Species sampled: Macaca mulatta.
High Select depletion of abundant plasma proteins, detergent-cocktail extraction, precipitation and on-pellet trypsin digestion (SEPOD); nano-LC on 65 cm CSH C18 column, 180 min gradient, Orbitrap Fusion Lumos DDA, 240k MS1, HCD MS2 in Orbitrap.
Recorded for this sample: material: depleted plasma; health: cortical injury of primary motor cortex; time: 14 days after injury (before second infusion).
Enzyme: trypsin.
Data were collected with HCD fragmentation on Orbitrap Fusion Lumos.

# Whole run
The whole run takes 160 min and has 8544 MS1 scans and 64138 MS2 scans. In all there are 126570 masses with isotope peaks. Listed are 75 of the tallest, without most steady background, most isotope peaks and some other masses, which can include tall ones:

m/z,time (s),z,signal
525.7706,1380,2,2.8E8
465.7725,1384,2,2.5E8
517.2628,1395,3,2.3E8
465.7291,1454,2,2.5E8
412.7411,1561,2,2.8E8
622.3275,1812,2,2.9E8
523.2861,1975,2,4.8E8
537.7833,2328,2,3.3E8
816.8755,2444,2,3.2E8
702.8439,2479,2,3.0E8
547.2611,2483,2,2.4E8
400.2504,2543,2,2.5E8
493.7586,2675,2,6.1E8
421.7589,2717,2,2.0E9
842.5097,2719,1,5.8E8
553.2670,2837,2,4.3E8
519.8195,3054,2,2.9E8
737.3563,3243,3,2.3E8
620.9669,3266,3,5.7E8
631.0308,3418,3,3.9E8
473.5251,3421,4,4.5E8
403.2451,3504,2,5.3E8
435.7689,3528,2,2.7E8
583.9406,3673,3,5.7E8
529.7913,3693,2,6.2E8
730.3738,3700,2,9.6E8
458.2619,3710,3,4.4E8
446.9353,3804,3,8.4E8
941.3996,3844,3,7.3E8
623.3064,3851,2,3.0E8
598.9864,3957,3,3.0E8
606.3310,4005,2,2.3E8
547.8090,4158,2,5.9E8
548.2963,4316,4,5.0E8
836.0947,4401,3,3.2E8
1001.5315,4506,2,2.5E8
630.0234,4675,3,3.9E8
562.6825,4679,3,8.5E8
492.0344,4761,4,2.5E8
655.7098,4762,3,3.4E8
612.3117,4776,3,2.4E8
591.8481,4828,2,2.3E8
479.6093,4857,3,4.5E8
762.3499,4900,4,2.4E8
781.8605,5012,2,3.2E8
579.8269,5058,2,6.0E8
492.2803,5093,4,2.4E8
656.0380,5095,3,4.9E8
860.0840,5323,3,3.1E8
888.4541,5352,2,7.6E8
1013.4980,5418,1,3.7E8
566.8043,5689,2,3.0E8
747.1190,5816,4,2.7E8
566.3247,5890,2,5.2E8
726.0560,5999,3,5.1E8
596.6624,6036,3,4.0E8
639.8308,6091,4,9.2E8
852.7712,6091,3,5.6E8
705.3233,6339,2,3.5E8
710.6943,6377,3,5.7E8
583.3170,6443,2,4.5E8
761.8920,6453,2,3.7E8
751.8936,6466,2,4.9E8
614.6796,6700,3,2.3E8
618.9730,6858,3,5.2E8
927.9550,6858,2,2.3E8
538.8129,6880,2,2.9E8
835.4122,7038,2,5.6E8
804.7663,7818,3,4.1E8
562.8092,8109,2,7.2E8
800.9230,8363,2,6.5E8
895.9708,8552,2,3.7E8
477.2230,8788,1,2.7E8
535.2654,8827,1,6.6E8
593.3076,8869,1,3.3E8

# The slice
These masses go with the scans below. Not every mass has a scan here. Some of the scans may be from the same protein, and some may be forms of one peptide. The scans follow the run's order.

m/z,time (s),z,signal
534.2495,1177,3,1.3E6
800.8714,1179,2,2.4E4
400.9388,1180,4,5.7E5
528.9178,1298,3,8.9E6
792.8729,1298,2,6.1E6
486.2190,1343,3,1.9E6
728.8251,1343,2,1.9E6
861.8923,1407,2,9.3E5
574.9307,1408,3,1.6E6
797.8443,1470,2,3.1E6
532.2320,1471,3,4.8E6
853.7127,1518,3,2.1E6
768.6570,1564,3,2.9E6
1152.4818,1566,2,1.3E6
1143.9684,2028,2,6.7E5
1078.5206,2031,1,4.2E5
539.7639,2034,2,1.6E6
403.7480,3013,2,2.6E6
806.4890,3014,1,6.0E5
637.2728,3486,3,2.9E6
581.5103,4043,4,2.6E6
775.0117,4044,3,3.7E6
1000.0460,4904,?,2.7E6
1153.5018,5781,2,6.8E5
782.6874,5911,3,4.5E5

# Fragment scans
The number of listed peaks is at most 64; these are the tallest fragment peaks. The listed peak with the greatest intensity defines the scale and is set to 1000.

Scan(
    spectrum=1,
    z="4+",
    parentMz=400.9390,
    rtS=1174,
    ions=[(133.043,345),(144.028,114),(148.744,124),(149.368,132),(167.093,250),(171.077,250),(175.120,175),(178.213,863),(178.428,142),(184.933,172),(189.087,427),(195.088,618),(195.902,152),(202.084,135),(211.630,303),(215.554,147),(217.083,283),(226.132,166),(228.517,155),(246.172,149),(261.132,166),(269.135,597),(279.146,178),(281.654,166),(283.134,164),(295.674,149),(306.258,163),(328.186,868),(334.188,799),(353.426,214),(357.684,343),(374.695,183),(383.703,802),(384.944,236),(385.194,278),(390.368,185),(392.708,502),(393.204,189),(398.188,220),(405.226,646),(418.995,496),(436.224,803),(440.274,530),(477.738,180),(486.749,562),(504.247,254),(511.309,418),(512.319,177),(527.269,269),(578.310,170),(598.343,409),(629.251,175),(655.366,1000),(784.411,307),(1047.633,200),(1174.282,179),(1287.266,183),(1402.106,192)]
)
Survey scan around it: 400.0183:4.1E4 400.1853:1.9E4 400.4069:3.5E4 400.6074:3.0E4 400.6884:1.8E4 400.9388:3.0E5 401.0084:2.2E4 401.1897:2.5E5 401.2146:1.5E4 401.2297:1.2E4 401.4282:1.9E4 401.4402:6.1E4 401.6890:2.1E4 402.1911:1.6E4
Proposed peptide: M[+15.9949]LHAC[+57.0215]TSEGSAHRK
Match probability: 0.99
Next best: none close
Peaks accounted for:
440.274: y3
511.309: y4
598.343: y5
655.366: y6
328.186: y6^2
784.411: y7
392.708: y7^2
436.224: y8^2
486.749: y9^2
398.188: b3
629.251: b5
383.703: y7-H2O^2
477.738: y9-H2O^2
334.188: b3-CH4SO
405.226: b4-CH4SO
133.043: C(cam) immonium

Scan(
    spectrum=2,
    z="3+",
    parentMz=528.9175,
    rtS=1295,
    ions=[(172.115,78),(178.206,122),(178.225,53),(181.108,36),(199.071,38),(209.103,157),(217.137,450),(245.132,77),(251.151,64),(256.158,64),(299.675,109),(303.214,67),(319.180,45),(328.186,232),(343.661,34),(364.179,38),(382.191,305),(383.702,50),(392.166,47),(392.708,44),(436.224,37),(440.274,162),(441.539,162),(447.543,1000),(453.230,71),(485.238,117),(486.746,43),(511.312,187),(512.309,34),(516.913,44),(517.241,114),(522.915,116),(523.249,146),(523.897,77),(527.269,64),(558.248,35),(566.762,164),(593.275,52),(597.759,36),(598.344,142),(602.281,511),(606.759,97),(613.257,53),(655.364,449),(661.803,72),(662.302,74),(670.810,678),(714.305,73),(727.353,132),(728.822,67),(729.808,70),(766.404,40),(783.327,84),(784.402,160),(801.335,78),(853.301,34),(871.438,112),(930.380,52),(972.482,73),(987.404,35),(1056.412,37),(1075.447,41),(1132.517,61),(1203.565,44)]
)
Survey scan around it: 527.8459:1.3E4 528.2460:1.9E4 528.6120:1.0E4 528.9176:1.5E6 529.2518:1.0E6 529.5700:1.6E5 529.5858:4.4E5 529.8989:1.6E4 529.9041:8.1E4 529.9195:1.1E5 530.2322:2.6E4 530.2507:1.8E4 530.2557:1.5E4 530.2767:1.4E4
Relative to scan 1, this peptide measures about 16.00 Da lighter. Recurring here: that scan's y4, y5, y6, y6^2, y7, y7^2, y8^2 and y9^2. Moved by the same mass: scan 1's b3 to 382.191, b5 to 613.257.
Proposed peptide: MLHAC[+57.0215]TSEGSAHRK
Match probability: 0.99
Next best: none close
Peaks accounted for:
303.214: y2
440.274: y3
511.312: y4
256.158: y4^2
598.344: y5
299.675: y5^2
655.364: y6
328.186: y6^2
784.402: y7
392.708: y7^2
871.438: y8
436.224: y8^2
972.482: y9
486.746: y9^2
1132.517: y10
566.762: y10^2
1203.565: y11
602.281: y11^2
670.810: y12^2
447.543: y12^3
727.353: y13^2
485.238: y13^3
245.132: b2
382.191: b3
453.230: b4
613.257: b5
714.305: b6
801.335: b7
930.380: b8
987.404: b9
319.180: y6-H2O^2
383.702: y7-H2O^2
558.248: y10-NH3^2
593.275: y11-H2O^2
661.803: y12-H2O^2
662.302: y12-NH3^2
364.179: b3-H2O
783.327: b7-H2O
392.166: b7-H2O^2
217.137: a2
522.915: precursor-H2O^3
181.108: int(HA-CO)
209.103: int(HA)
251.151: int(LH)
523.249: precursor-H2O^3 M+1

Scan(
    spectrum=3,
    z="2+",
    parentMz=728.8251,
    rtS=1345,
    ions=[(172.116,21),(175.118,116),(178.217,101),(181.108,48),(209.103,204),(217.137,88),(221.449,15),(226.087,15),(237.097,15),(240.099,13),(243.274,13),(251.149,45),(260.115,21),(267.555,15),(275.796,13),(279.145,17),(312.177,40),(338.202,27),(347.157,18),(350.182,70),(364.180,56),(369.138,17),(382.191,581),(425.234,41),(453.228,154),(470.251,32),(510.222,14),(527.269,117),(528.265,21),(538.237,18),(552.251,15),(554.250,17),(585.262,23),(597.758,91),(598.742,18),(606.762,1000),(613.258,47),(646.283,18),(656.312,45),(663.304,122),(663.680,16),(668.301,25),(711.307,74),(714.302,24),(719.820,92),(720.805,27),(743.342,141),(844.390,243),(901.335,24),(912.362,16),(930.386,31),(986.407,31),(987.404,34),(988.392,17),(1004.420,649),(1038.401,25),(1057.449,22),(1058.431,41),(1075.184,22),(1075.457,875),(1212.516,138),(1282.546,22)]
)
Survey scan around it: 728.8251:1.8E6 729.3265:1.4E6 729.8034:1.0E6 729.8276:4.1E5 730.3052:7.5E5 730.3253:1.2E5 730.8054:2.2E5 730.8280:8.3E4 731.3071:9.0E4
Relative to scan 2, the neutral mass is about 128.10 Da lighter. Shared peaks include scan 2's b3, b4, b5, b6, b8 and b9. Moved by the same mass: that scan's y2 to 175.118 (y1 here), y3 to 312.177 (y2 here), y5 to 470.251 (y4 here), y6 to 527.269 (y5 here), y7 to 656.312 (y6 here).
Proposed peptide: MLHAC[+57.0215]TSEGSAHR
Match probability: 0.99
Next best: none close
Peaks accounted for:
175.118: y1
312.177: y2
470.251: y4
527.269: y5
656.312: y6
743.342: y7
844.390: y8
1004.420: y9
1075.457: y10
538.237: y10^2
1212.516: y11
606.762: y11^2
663.304: y12^2
382.191: b3
453.228: b4
613.258: b5
714.302: b6
930.386: b8
987.404: b9
986.407: y9-H2O
1057.449: y10-H2O
1058.431: y10-NH3
597.758: y11-H2O^2
364.180: b3-H2O
912.362: b8-H2O
217.137: a2
425.234: a4
585.262: a5
719.820: precursor-H2O^2
181.108: int(HA-CO)
209.103: int(HA)
251.149: int(LH)

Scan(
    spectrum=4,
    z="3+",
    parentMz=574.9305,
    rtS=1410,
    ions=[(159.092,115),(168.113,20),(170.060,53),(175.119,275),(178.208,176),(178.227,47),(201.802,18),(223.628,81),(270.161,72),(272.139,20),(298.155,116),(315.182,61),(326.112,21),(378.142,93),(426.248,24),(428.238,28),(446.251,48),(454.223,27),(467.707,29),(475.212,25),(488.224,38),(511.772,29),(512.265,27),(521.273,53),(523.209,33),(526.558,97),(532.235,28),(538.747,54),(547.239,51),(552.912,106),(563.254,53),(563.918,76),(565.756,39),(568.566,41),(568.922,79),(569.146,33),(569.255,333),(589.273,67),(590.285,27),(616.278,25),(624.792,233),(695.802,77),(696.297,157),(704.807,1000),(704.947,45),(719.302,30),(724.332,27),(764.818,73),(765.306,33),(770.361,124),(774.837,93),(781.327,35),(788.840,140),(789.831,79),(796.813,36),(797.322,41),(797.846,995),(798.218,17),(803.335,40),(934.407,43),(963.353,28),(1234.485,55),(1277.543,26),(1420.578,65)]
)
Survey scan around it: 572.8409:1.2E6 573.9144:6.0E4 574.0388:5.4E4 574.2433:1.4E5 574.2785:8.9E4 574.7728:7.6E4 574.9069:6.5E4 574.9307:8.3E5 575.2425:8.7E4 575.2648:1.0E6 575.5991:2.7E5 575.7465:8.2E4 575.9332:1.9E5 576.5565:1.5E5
Proposed peptide: KWC[+57.0215]ATTHNYDRDR
Match probability: 0.99
Next best: none close
Peaks accounted for:
175.119: y1
446.251: y3
223.628: y3^2
724.332: y5
488.224: y7^2
538.747: y8^2
589.273: y9^2
624.792: y10^2
704.807: y11^2
797.846: y12^2
532.235: y12^3
315.182: b2
475.212: b3
1277.543: b10
774.837: b12^2
272.139: y2-H2O
428.238: y3-H2O
616.278: y10-NH3^2
695.802: y11-H2O^2
696.297: y11-NH3^2
788.840: y12-H2O^2
298.155: b2-NH3
568.922: precursor-H2O^3
569.255: precursor-NH3^3
159.092: W immonium

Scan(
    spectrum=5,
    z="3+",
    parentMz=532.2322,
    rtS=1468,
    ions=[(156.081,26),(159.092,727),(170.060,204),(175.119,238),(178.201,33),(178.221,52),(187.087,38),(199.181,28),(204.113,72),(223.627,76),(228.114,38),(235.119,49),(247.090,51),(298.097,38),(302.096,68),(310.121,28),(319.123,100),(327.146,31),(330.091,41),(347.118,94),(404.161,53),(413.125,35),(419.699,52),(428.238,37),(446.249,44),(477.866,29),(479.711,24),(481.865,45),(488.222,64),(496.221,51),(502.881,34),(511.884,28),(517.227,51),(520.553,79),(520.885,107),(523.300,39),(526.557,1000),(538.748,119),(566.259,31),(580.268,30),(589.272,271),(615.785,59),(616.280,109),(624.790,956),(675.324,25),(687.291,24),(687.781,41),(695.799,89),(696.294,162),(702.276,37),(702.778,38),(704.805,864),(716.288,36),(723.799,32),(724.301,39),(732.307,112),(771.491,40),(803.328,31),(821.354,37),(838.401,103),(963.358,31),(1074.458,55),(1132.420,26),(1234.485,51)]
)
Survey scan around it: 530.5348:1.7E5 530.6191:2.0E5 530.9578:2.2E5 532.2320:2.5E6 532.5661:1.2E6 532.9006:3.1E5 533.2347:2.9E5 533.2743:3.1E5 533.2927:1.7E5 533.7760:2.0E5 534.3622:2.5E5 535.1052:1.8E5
Against scan 4, this peptide measures about 128.09 Da lighter. Recurring here: scan 4's y1, y3, y3^2, y7^2, y8^2, y9^2, y10^2 and y11^2. Moved by the same mass: scan 4's b3 to 347.118 (b2 here).
Proposed peptide: WC[+57.0215]ATTHNYDRDR
Match probability: 0.99
Next best: none close
Peaks accounted for:
175.119: y1
446.249: y3
223.627: y3^2
488.222: y7^2
538.748: y8^2
589.272: y9^2
624.790: y10^2
704.805: y11^2
347.118: b2
428.238: y3-H2O
821.354: y6-NH3
479.711: y7-NH3^2
580.268: y9-H2O^2
615.785: y10-H2O^2
616.280: y10-NH3^2
695.799: y11-H2O^2
696.294: y11-NH3^2
1132.420: b9-NH3
702.276: b11-NH3^2
319.123: a2
526.557: precursor-NH3^3
159.092: W immonium
702.778: b11-NH3^2 M+1

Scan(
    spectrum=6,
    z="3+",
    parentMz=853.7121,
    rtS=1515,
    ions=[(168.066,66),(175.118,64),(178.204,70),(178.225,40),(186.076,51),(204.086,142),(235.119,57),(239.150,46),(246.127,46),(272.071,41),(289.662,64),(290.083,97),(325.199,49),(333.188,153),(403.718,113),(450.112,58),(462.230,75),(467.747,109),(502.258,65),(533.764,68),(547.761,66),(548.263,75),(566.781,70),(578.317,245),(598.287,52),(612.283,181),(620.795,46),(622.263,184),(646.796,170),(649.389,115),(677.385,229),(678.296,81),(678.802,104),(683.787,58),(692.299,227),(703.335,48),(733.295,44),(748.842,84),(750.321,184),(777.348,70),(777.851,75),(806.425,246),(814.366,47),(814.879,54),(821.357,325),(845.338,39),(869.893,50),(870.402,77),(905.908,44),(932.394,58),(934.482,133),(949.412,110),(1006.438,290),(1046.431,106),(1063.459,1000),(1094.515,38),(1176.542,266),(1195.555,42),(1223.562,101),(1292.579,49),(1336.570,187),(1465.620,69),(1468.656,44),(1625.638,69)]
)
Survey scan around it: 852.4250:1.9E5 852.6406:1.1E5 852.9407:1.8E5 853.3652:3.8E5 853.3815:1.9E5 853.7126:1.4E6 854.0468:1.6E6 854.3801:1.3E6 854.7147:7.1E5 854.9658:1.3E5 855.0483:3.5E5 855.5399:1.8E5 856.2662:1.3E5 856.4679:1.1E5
Proposed peptide: VRQGHVEQC[+57.0215]EC[+57.0215]LGGQAQC[+57.0215]EGTR
Match probability: 0.99
Next best: none close
Peaks accounted for:
175.118: y1
333.188: y3
462.230: y4
622.263: y5
750.321: y6
821.357: y7
949.412: y8
1006.438: y9
1063.459: y10
1176.542: y11
1336.570: y12
1465.620: y13
1625.638: y14
578.317: b5
289.662: b5^2
677.385: b6
806.425: b7
403.718: b7^2
934.482: b8
467.747: b8^2
1094.515: b9
547.761: b9^2
1223.562: b10
612.283: b10^2
692.299: b11^2
748.842: b12^2
777.348: b13^2
869.893: b15^2
733.295: y6-NH3
932.394: y8-NH3
1046.431: y10-NH3
239.150: b2-NH3
683.787: b11-NH3^2
649.389: a6
272.071: int(C[+57.0215]E-H2O)
290.083: int(C[+57.0215]E)
450.112: int(C[+57.0215]EC[+57.0215])
548.263: b9^2 M+1
777.851: b13^2 M+1
870.402: b15^2 M+1

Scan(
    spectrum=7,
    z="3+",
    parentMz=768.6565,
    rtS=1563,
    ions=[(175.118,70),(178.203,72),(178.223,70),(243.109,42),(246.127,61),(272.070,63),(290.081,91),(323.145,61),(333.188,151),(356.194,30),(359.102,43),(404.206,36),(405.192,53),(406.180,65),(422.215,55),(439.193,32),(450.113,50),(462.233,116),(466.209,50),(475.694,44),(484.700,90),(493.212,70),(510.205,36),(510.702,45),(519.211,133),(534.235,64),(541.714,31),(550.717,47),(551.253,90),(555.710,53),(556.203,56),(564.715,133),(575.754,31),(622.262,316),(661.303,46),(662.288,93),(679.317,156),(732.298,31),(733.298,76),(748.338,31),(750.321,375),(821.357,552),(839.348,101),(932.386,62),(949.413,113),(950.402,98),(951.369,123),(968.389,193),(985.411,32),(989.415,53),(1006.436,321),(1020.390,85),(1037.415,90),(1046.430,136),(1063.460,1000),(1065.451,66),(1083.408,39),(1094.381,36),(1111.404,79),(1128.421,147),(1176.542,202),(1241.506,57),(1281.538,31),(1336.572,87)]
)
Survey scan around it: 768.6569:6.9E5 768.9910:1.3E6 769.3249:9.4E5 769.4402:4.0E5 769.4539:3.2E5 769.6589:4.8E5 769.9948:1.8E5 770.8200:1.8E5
Relative to scan 6, this peptide measures about 255.17 Da lighter. Recurring here: that scan's y5, y6, y7, y8, y9, y10, y11 and y12. Moved by the same mass: scan 6's b5 to 323.145 (b3 here), b6 to 422.215 (b4 here), b7 to 551.253 (b5 here), b8 to 679.317 (b6 here), b9 to 839.348 (b7 here).
Proposed peptide: QGHVEQC[+57.0215]EC[+57.0215]LGGQAQC[+57.0215]EGTR
Match probability: 0.99
Next best: none close
Peaks accounted for:
175.118: y1
333.188: y3
462.233: y4
622.262: y5
750.321: y6
821.357: y7
949.413: y8
1006.436: y9
1063.460: y10
1176.542: y11
1336.572: y12
323.145: b3
422.215: b4
551.253: b5
679.317: b6
839.348: b7
968.389: b8
484.700: b8^2
1128.421: b9
564.715: b9^2
1241.506: b10
932.386: y8-NH3
466.209: y8-H2O^2
989.415: y9-NH3
1046.430: y10-NH3
404.206: b4-H2O
405.192: b4-NH3
534.235: b5-NH3
661.303: b6-H2O
662.288: b6-NH3
951.369: b8-NH3
475.694: b8-H2O^2
1111.404: b9-NH3
555.710: b9-H2O^2
556.203: b9-NH3^2
243.109: int(GGQ)
272.070: int(C[+57.0215]E-H2O)
290.081: int(C[+57.0215]E)
356.194: int(LGGQ)
450.113: int(C[+57.0215]EC[+57.0215])

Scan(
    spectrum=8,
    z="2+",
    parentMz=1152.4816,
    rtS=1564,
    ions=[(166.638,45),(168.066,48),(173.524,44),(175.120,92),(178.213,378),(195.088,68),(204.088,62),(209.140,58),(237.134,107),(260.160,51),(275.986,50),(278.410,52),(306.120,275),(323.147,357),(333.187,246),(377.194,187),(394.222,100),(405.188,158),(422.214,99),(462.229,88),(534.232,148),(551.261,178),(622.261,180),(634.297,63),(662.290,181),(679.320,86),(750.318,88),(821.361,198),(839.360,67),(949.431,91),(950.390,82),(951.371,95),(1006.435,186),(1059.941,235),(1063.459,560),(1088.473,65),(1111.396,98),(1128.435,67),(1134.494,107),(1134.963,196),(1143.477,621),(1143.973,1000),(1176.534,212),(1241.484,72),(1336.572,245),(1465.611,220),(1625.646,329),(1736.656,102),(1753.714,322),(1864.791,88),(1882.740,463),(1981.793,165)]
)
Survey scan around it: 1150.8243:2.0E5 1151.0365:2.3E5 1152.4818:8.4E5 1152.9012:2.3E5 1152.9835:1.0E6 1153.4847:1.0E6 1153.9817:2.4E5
Same neutral mass as scan 7, at another charge and at about the same time. Recurring here: that scan's y5, y6, y7, y8, y9, y10, y11 and y12.
Proposed peptide: QGHVEQC[+57.0215]EC[+57.0215]LGGQAQC[+57.0215]EGTR
Match probability: 0.99
Next best: none close
Peaks accounted for:
175.120: y1
333.187: y3
462.229: y4
622.261: y5
750.318: y6
821.361: y7
949.431: y8
1006.435: y9
1063.459: y10
1176.534: y11
1336.572: y12
1465.611: y13
1625.646: y14
1753.714: y15
1882.740: y16
1981.793: y17
1059.941: y18^2
1088.473: y19^2
323.147: b3
422.214: b4
551.261: b5
679.320: b6
839.360: b7
1128.435: b9
1241.484: b10
1736.656: y15-NH3
306.120: b3-NH3
405.188: b4-NH3
534.232: b5-NH3
662.290: b6-NH3
950.390: b8-H2O
951.371: b8-NH3
1111.396: b9-NH3
394.222: a4
1143.477: precursor-H2O^2
1143.973: precursor-NH3^2
195.088: int(GH)
209.140: int(HV-CO)
237.134: int(HV)

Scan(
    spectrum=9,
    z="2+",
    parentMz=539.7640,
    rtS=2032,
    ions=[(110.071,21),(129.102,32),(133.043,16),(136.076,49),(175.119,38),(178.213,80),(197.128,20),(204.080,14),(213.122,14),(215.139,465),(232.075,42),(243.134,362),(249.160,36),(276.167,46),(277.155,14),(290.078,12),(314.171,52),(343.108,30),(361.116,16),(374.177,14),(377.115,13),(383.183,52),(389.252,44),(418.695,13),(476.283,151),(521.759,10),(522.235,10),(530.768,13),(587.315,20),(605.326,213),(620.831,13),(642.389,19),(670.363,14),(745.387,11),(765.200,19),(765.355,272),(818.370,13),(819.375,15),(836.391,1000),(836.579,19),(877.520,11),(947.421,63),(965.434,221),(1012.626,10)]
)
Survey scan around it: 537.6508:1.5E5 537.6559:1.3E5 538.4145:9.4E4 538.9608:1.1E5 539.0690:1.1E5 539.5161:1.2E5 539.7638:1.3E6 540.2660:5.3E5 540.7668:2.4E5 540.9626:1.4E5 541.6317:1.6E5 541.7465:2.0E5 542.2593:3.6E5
Proposed peptide: LEAC[+57.0215]ESLTR
Match probability: 0.99
Next best: none close
Peaks accounted for:
175.119: y1
276.167: y2
389.252: y3
476.283: y4
605.326: y5
765.355: y6
383.183: y6^2
836.391: y7
418.695: y7^2
965.434: y8
243.134: b2
314.171: b3
587.315: y5-H2O
374.177: y6-H2O^2
819.375: y7-NH3
947.421: y8-H2O
215.139: a2
204.080: int(AC[+57.0215]-CO)
232.075: int(AC[+57.0215])
290.078: int(C[+57.0215]E)
343.108: int(EAC[+57.0215]-H2O)
361.116: int(EAC[+57.0215])
377.115: int(C[+57.0215]ES)
133.043: C(cam) immonium

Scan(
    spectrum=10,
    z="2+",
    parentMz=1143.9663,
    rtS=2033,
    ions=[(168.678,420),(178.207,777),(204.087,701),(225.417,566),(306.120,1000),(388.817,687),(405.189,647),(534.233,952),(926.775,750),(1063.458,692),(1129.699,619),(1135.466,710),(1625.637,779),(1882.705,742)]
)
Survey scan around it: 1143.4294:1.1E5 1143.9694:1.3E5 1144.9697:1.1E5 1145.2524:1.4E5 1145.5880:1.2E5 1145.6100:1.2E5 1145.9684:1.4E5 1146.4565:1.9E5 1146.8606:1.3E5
Proposed peptide: Q[-17.0265]GHVEQC[+57.0215]EC[+57.0215]LGGQAQC[+57.0215]EGTR
Match probability: 0.35
Next best: none close
Peaks accounted for:
1063.458: y10
1625.637: y14
306.120: b3
405.189: b4
534.233: b5
1135.466: precursor-NH3^2

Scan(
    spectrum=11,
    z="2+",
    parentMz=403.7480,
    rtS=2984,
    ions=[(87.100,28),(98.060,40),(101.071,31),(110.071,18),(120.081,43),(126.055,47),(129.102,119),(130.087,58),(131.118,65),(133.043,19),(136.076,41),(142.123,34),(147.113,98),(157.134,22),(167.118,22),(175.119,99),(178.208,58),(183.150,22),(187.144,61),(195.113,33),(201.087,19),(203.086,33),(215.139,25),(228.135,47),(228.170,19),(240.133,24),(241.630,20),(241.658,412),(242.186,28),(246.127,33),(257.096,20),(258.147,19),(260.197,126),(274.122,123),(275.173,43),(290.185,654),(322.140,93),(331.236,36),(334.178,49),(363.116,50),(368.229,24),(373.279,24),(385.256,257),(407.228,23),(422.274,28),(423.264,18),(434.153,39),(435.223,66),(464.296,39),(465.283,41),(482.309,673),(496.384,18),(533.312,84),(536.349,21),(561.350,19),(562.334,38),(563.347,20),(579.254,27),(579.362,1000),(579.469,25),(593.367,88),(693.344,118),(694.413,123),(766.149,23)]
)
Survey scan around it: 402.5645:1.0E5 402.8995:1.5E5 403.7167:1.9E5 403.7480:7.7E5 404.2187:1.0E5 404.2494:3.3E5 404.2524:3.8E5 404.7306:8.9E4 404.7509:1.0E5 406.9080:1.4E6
Proposed peptide: GGLPPPLR
Match probability: 0.99
Next best: none close
Peaks accounted for:
175.119: y1
385.256: y3
482.309: y4
241.658: y4^2
579.362: y5
290.185: y5^2
228.135: b3
368.229: y3-NH3
464.296: y4-H2O
465.283: y4-NH3
562.334: y5-NH3
167.118: int(PP-CO)
195.113: int(PP)

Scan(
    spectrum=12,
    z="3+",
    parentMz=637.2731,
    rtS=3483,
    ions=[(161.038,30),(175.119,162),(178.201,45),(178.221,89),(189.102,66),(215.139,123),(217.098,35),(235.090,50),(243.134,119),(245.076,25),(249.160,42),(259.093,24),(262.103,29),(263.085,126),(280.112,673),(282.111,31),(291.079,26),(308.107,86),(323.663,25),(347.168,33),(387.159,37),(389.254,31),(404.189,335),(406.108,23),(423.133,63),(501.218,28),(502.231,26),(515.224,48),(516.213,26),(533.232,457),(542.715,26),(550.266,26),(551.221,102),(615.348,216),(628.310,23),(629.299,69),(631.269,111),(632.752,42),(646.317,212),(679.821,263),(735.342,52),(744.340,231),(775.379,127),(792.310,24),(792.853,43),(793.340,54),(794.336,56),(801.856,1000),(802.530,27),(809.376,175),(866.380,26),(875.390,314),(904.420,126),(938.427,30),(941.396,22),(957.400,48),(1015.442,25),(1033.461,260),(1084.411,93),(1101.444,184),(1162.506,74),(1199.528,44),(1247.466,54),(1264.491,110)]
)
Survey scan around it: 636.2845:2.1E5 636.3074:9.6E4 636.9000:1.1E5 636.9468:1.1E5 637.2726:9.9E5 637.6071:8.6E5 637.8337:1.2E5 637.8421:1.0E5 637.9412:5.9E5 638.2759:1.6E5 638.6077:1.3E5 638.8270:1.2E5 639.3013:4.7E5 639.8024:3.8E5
Proposed peptide: C[+57.0215]FDETRYEYLEGGDR
Match probability: 0.99
Next best: none close
Peaks accounted for:
175.119: y1
347.168: y3
404.189: y4
533.232: y5
646.317: y6
323.663: y6^2
809.376: y7
938.427: y8
629.299: y10^2
679.821: y11^2
744.340: y12^2
801.856: y13^2
875.390: y14^2
308.107: b2
423.133: b3
1101.444: b8
551.221: b8^2
1264.491: b9
632.752: b9^2
387.159: y4-NH3
515.224: y5-H2O
628.310: y6-H2O
735.342: y12-H2O^2
792.853: y13-H2O^2
793.340: y13-NH3^2
866.380: y14-H2O^2
1084.411: b8-NH3
1247.466: b9-NH3
280.112: a2
631.269: precursor-H2O^3
215.139: int(LE-CO)
243.134: int(LE)
245.076: int(DE)
550.266: int(ETRY)

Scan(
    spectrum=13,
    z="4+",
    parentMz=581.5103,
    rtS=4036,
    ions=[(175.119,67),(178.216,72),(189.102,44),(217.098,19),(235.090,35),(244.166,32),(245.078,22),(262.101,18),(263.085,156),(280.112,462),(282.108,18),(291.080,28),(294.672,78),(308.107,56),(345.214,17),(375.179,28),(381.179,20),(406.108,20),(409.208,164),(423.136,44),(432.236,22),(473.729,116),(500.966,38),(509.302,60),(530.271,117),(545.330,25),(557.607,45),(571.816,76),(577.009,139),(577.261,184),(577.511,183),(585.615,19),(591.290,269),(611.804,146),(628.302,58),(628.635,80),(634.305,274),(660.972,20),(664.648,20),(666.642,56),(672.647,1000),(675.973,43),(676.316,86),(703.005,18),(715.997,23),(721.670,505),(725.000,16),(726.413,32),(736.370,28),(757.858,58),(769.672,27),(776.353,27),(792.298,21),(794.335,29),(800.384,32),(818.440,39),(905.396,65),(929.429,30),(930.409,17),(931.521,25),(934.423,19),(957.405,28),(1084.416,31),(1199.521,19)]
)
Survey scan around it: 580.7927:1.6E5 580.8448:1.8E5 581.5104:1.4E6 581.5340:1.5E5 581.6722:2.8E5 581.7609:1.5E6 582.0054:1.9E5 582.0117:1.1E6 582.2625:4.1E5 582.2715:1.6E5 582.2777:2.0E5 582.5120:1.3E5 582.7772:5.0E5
Relative to scan 12, the neutral mass is about 413.21 Da heavier. Shared peaks include that scan's b2, b3 and y1. Moved by the same mass, divided by the ion's charge: that scan's y6^2 to 530.271 (y9^2 here).
Proposed peptide: C[+57.0215]FDETRYEYLEGGDRWAR
Match probability: 0.99
Next best: none close
Peaks accounted for:
175.119: y1
432.236: y3
294.672: y4^2
409.208: y7^2
473.729: y8^2
530.271: y9^2
611.804: y10^2
757.858: y12^2
557.607: y13^3
591.290: y14^3
634.305: y15^3
672.647: y16^3
721.670: y17^3
308.107: b2
423.136: b3
800.384: y7-NH3
929.429: y8-NH3
792.298: b6-NH3
1084.416: b8-NH3
280.112: a2
577.009: precursor-H2O^4
577.261: precursor-NH3^4
245.078: int(DE)
577.511: precursor-NH3^4 M+1

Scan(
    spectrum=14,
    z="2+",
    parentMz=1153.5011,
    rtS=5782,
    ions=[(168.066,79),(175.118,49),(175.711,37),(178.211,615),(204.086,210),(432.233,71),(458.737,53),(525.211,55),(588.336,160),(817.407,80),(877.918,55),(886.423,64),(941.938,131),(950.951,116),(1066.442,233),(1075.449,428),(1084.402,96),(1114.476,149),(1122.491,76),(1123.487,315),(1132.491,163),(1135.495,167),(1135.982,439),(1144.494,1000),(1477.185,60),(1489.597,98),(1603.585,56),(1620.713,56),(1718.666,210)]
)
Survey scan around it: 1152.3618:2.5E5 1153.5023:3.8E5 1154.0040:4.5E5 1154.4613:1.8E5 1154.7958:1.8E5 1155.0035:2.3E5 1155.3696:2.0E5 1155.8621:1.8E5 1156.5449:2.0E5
Proposed peptide: C[+39.9949]FDETRYEYLEGGDRWAR
Match probability: 0.40
Next best: none close
Peaks accounted for:
175.118: y1
432.233: y3
588.336: y4
817.407: y7
886.423: y14^2
950.951: y15^2
1084.402: b8
1489.597: b11
1718.666: b14
1066.442: b17^2
877.918: y14-NH3^2
941.938: y15-H2O^2
1144.494: precursor-H2O^2

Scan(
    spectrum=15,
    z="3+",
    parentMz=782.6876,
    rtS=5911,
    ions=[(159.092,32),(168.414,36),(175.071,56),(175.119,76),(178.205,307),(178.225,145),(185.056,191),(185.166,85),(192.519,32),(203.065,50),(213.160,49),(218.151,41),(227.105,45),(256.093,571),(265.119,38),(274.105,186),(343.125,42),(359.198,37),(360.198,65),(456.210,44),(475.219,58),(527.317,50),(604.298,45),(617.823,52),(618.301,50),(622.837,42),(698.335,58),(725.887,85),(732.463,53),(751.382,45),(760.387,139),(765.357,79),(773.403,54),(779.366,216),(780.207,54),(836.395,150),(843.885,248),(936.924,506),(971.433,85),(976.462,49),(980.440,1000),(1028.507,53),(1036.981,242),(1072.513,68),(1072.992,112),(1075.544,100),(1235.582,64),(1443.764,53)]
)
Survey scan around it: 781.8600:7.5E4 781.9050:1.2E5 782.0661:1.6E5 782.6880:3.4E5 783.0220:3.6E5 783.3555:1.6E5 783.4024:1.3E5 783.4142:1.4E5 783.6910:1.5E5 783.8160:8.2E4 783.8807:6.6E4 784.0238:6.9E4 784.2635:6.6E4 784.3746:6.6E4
Against scan 9, the neutral mass is about 1267.53 Da heavier. Recurring here: scan 9's y1, y6 and y7.
Proposed peptide: DSALSWEYC[+57.0215]RLEAC[+57.0215]ESLTR
Match probability: 0.99
Next best: none close
Peaks accounted for:
175.119: y1
765.357: y6
836.395: y7
617.823: y10^2
779.366: y12^2
843.885: y13^2
936.924: y14^2
980.440: y15^2
1036.981: y16^2
1072.513: y17^2
203.065: b2
274.105: b3
971.433: y15-H2O^2
185.056: b2-H2O
256.093: b3-H2O
456.210: b5-H2O
175.071: a2
159.092: W immonium

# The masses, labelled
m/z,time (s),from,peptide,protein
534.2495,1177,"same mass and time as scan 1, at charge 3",M[+15.9949]LHAC[+57.0215]TSEGSAHRK,HGFAC
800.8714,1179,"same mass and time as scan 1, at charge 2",M[+15.9949]LHAC[+57.0215]TSEGSAHRK,HGFAC
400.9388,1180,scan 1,M[+15.9949]LHAC[+57.0215]TSEGSAHRK,HGFAC
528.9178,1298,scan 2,MLHAC[+57.0215]TSEGSAHRK,HGFAC
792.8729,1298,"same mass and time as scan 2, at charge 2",MLHAC[+57.0215]TSEGSAHRK,HGFAC
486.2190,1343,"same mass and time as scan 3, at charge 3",MLHAC[+57.0215]TSEGSAHR,HGFAC
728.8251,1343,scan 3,MLHAC[+57.0215]TSEGSAHR,HGFAC
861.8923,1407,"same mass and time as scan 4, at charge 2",KWC[+57.0215]ATTHNYDRDR,HGFAC
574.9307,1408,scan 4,KWC[+57.0215]ATTHNYDRDR,HGFAC
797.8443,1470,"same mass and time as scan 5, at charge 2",WC[+57.0215]ATTHNYDRDR,HGFAC
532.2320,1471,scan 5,WC[+57.0215]ATTHNYDRDR,HGFAC
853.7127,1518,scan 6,VRQGHVEQC[+57.0215]EC[+57.0215]LGGQAQC[+57.0215]EGTR,HGFAC
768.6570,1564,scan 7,QGHVEQC[+57.0215]EC[+57.0215]LGGQAQC[+57.0215]EGTR,HGFAC
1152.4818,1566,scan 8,QGHVEQC[+57.0215]EC[+57.0215]LGGQAQC[+57.0215]EGTR,HGFAC
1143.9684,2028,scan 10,Q[-17.0265]GHVEQC[+57.0215]EC[+57.0215]LGGQAQC[+57.0215]EGTR (only a guess),"HGFAC, if the peptide is right"
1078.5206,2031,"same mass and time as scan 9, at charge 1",LEAC[+57.0215]ESLTR,HGFAC
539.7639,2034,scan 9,LEAC[+57.0215]ESLTR,HGFAC
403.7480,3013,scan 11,GGLPPPLR,HGFAC
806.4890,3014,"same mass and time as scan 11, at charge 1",GGLPPPLR,HGFAC
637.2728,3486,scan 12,C[+57.0215]FDETRYEYLEGGDR,HGFAC
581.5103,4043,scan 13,C[+57.0215]FDETRYEYLEGGDRWAR,HGFAC
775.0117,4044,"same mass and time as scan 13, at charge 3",C[+57.0215]FDETRYEYLEGGDRWAR,HGFAC
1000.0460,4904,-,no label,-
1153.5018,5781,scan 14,C[+39.9949]FDETRYEYLEGGDRWAR (only a guess),"HGFAC, if the peptide is right"
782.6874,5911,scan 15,DSALSWEYC[+57.0215]RLEAC[+57.0215]ESLTR,HGFAC

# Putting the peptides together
- Scans 1, 2, 3, 4, 5, 6, 7, 8, 9, 11, 12, 13 and 15: 11 peptides of Hepatocyte growth factor activator serine protease (HGFAC, A0A5F7ZAV1). These scans cover residues 76-83, 113-138, 197-236 and 349-367 of its 650 residues. Scans 10 and 14 may belong here too.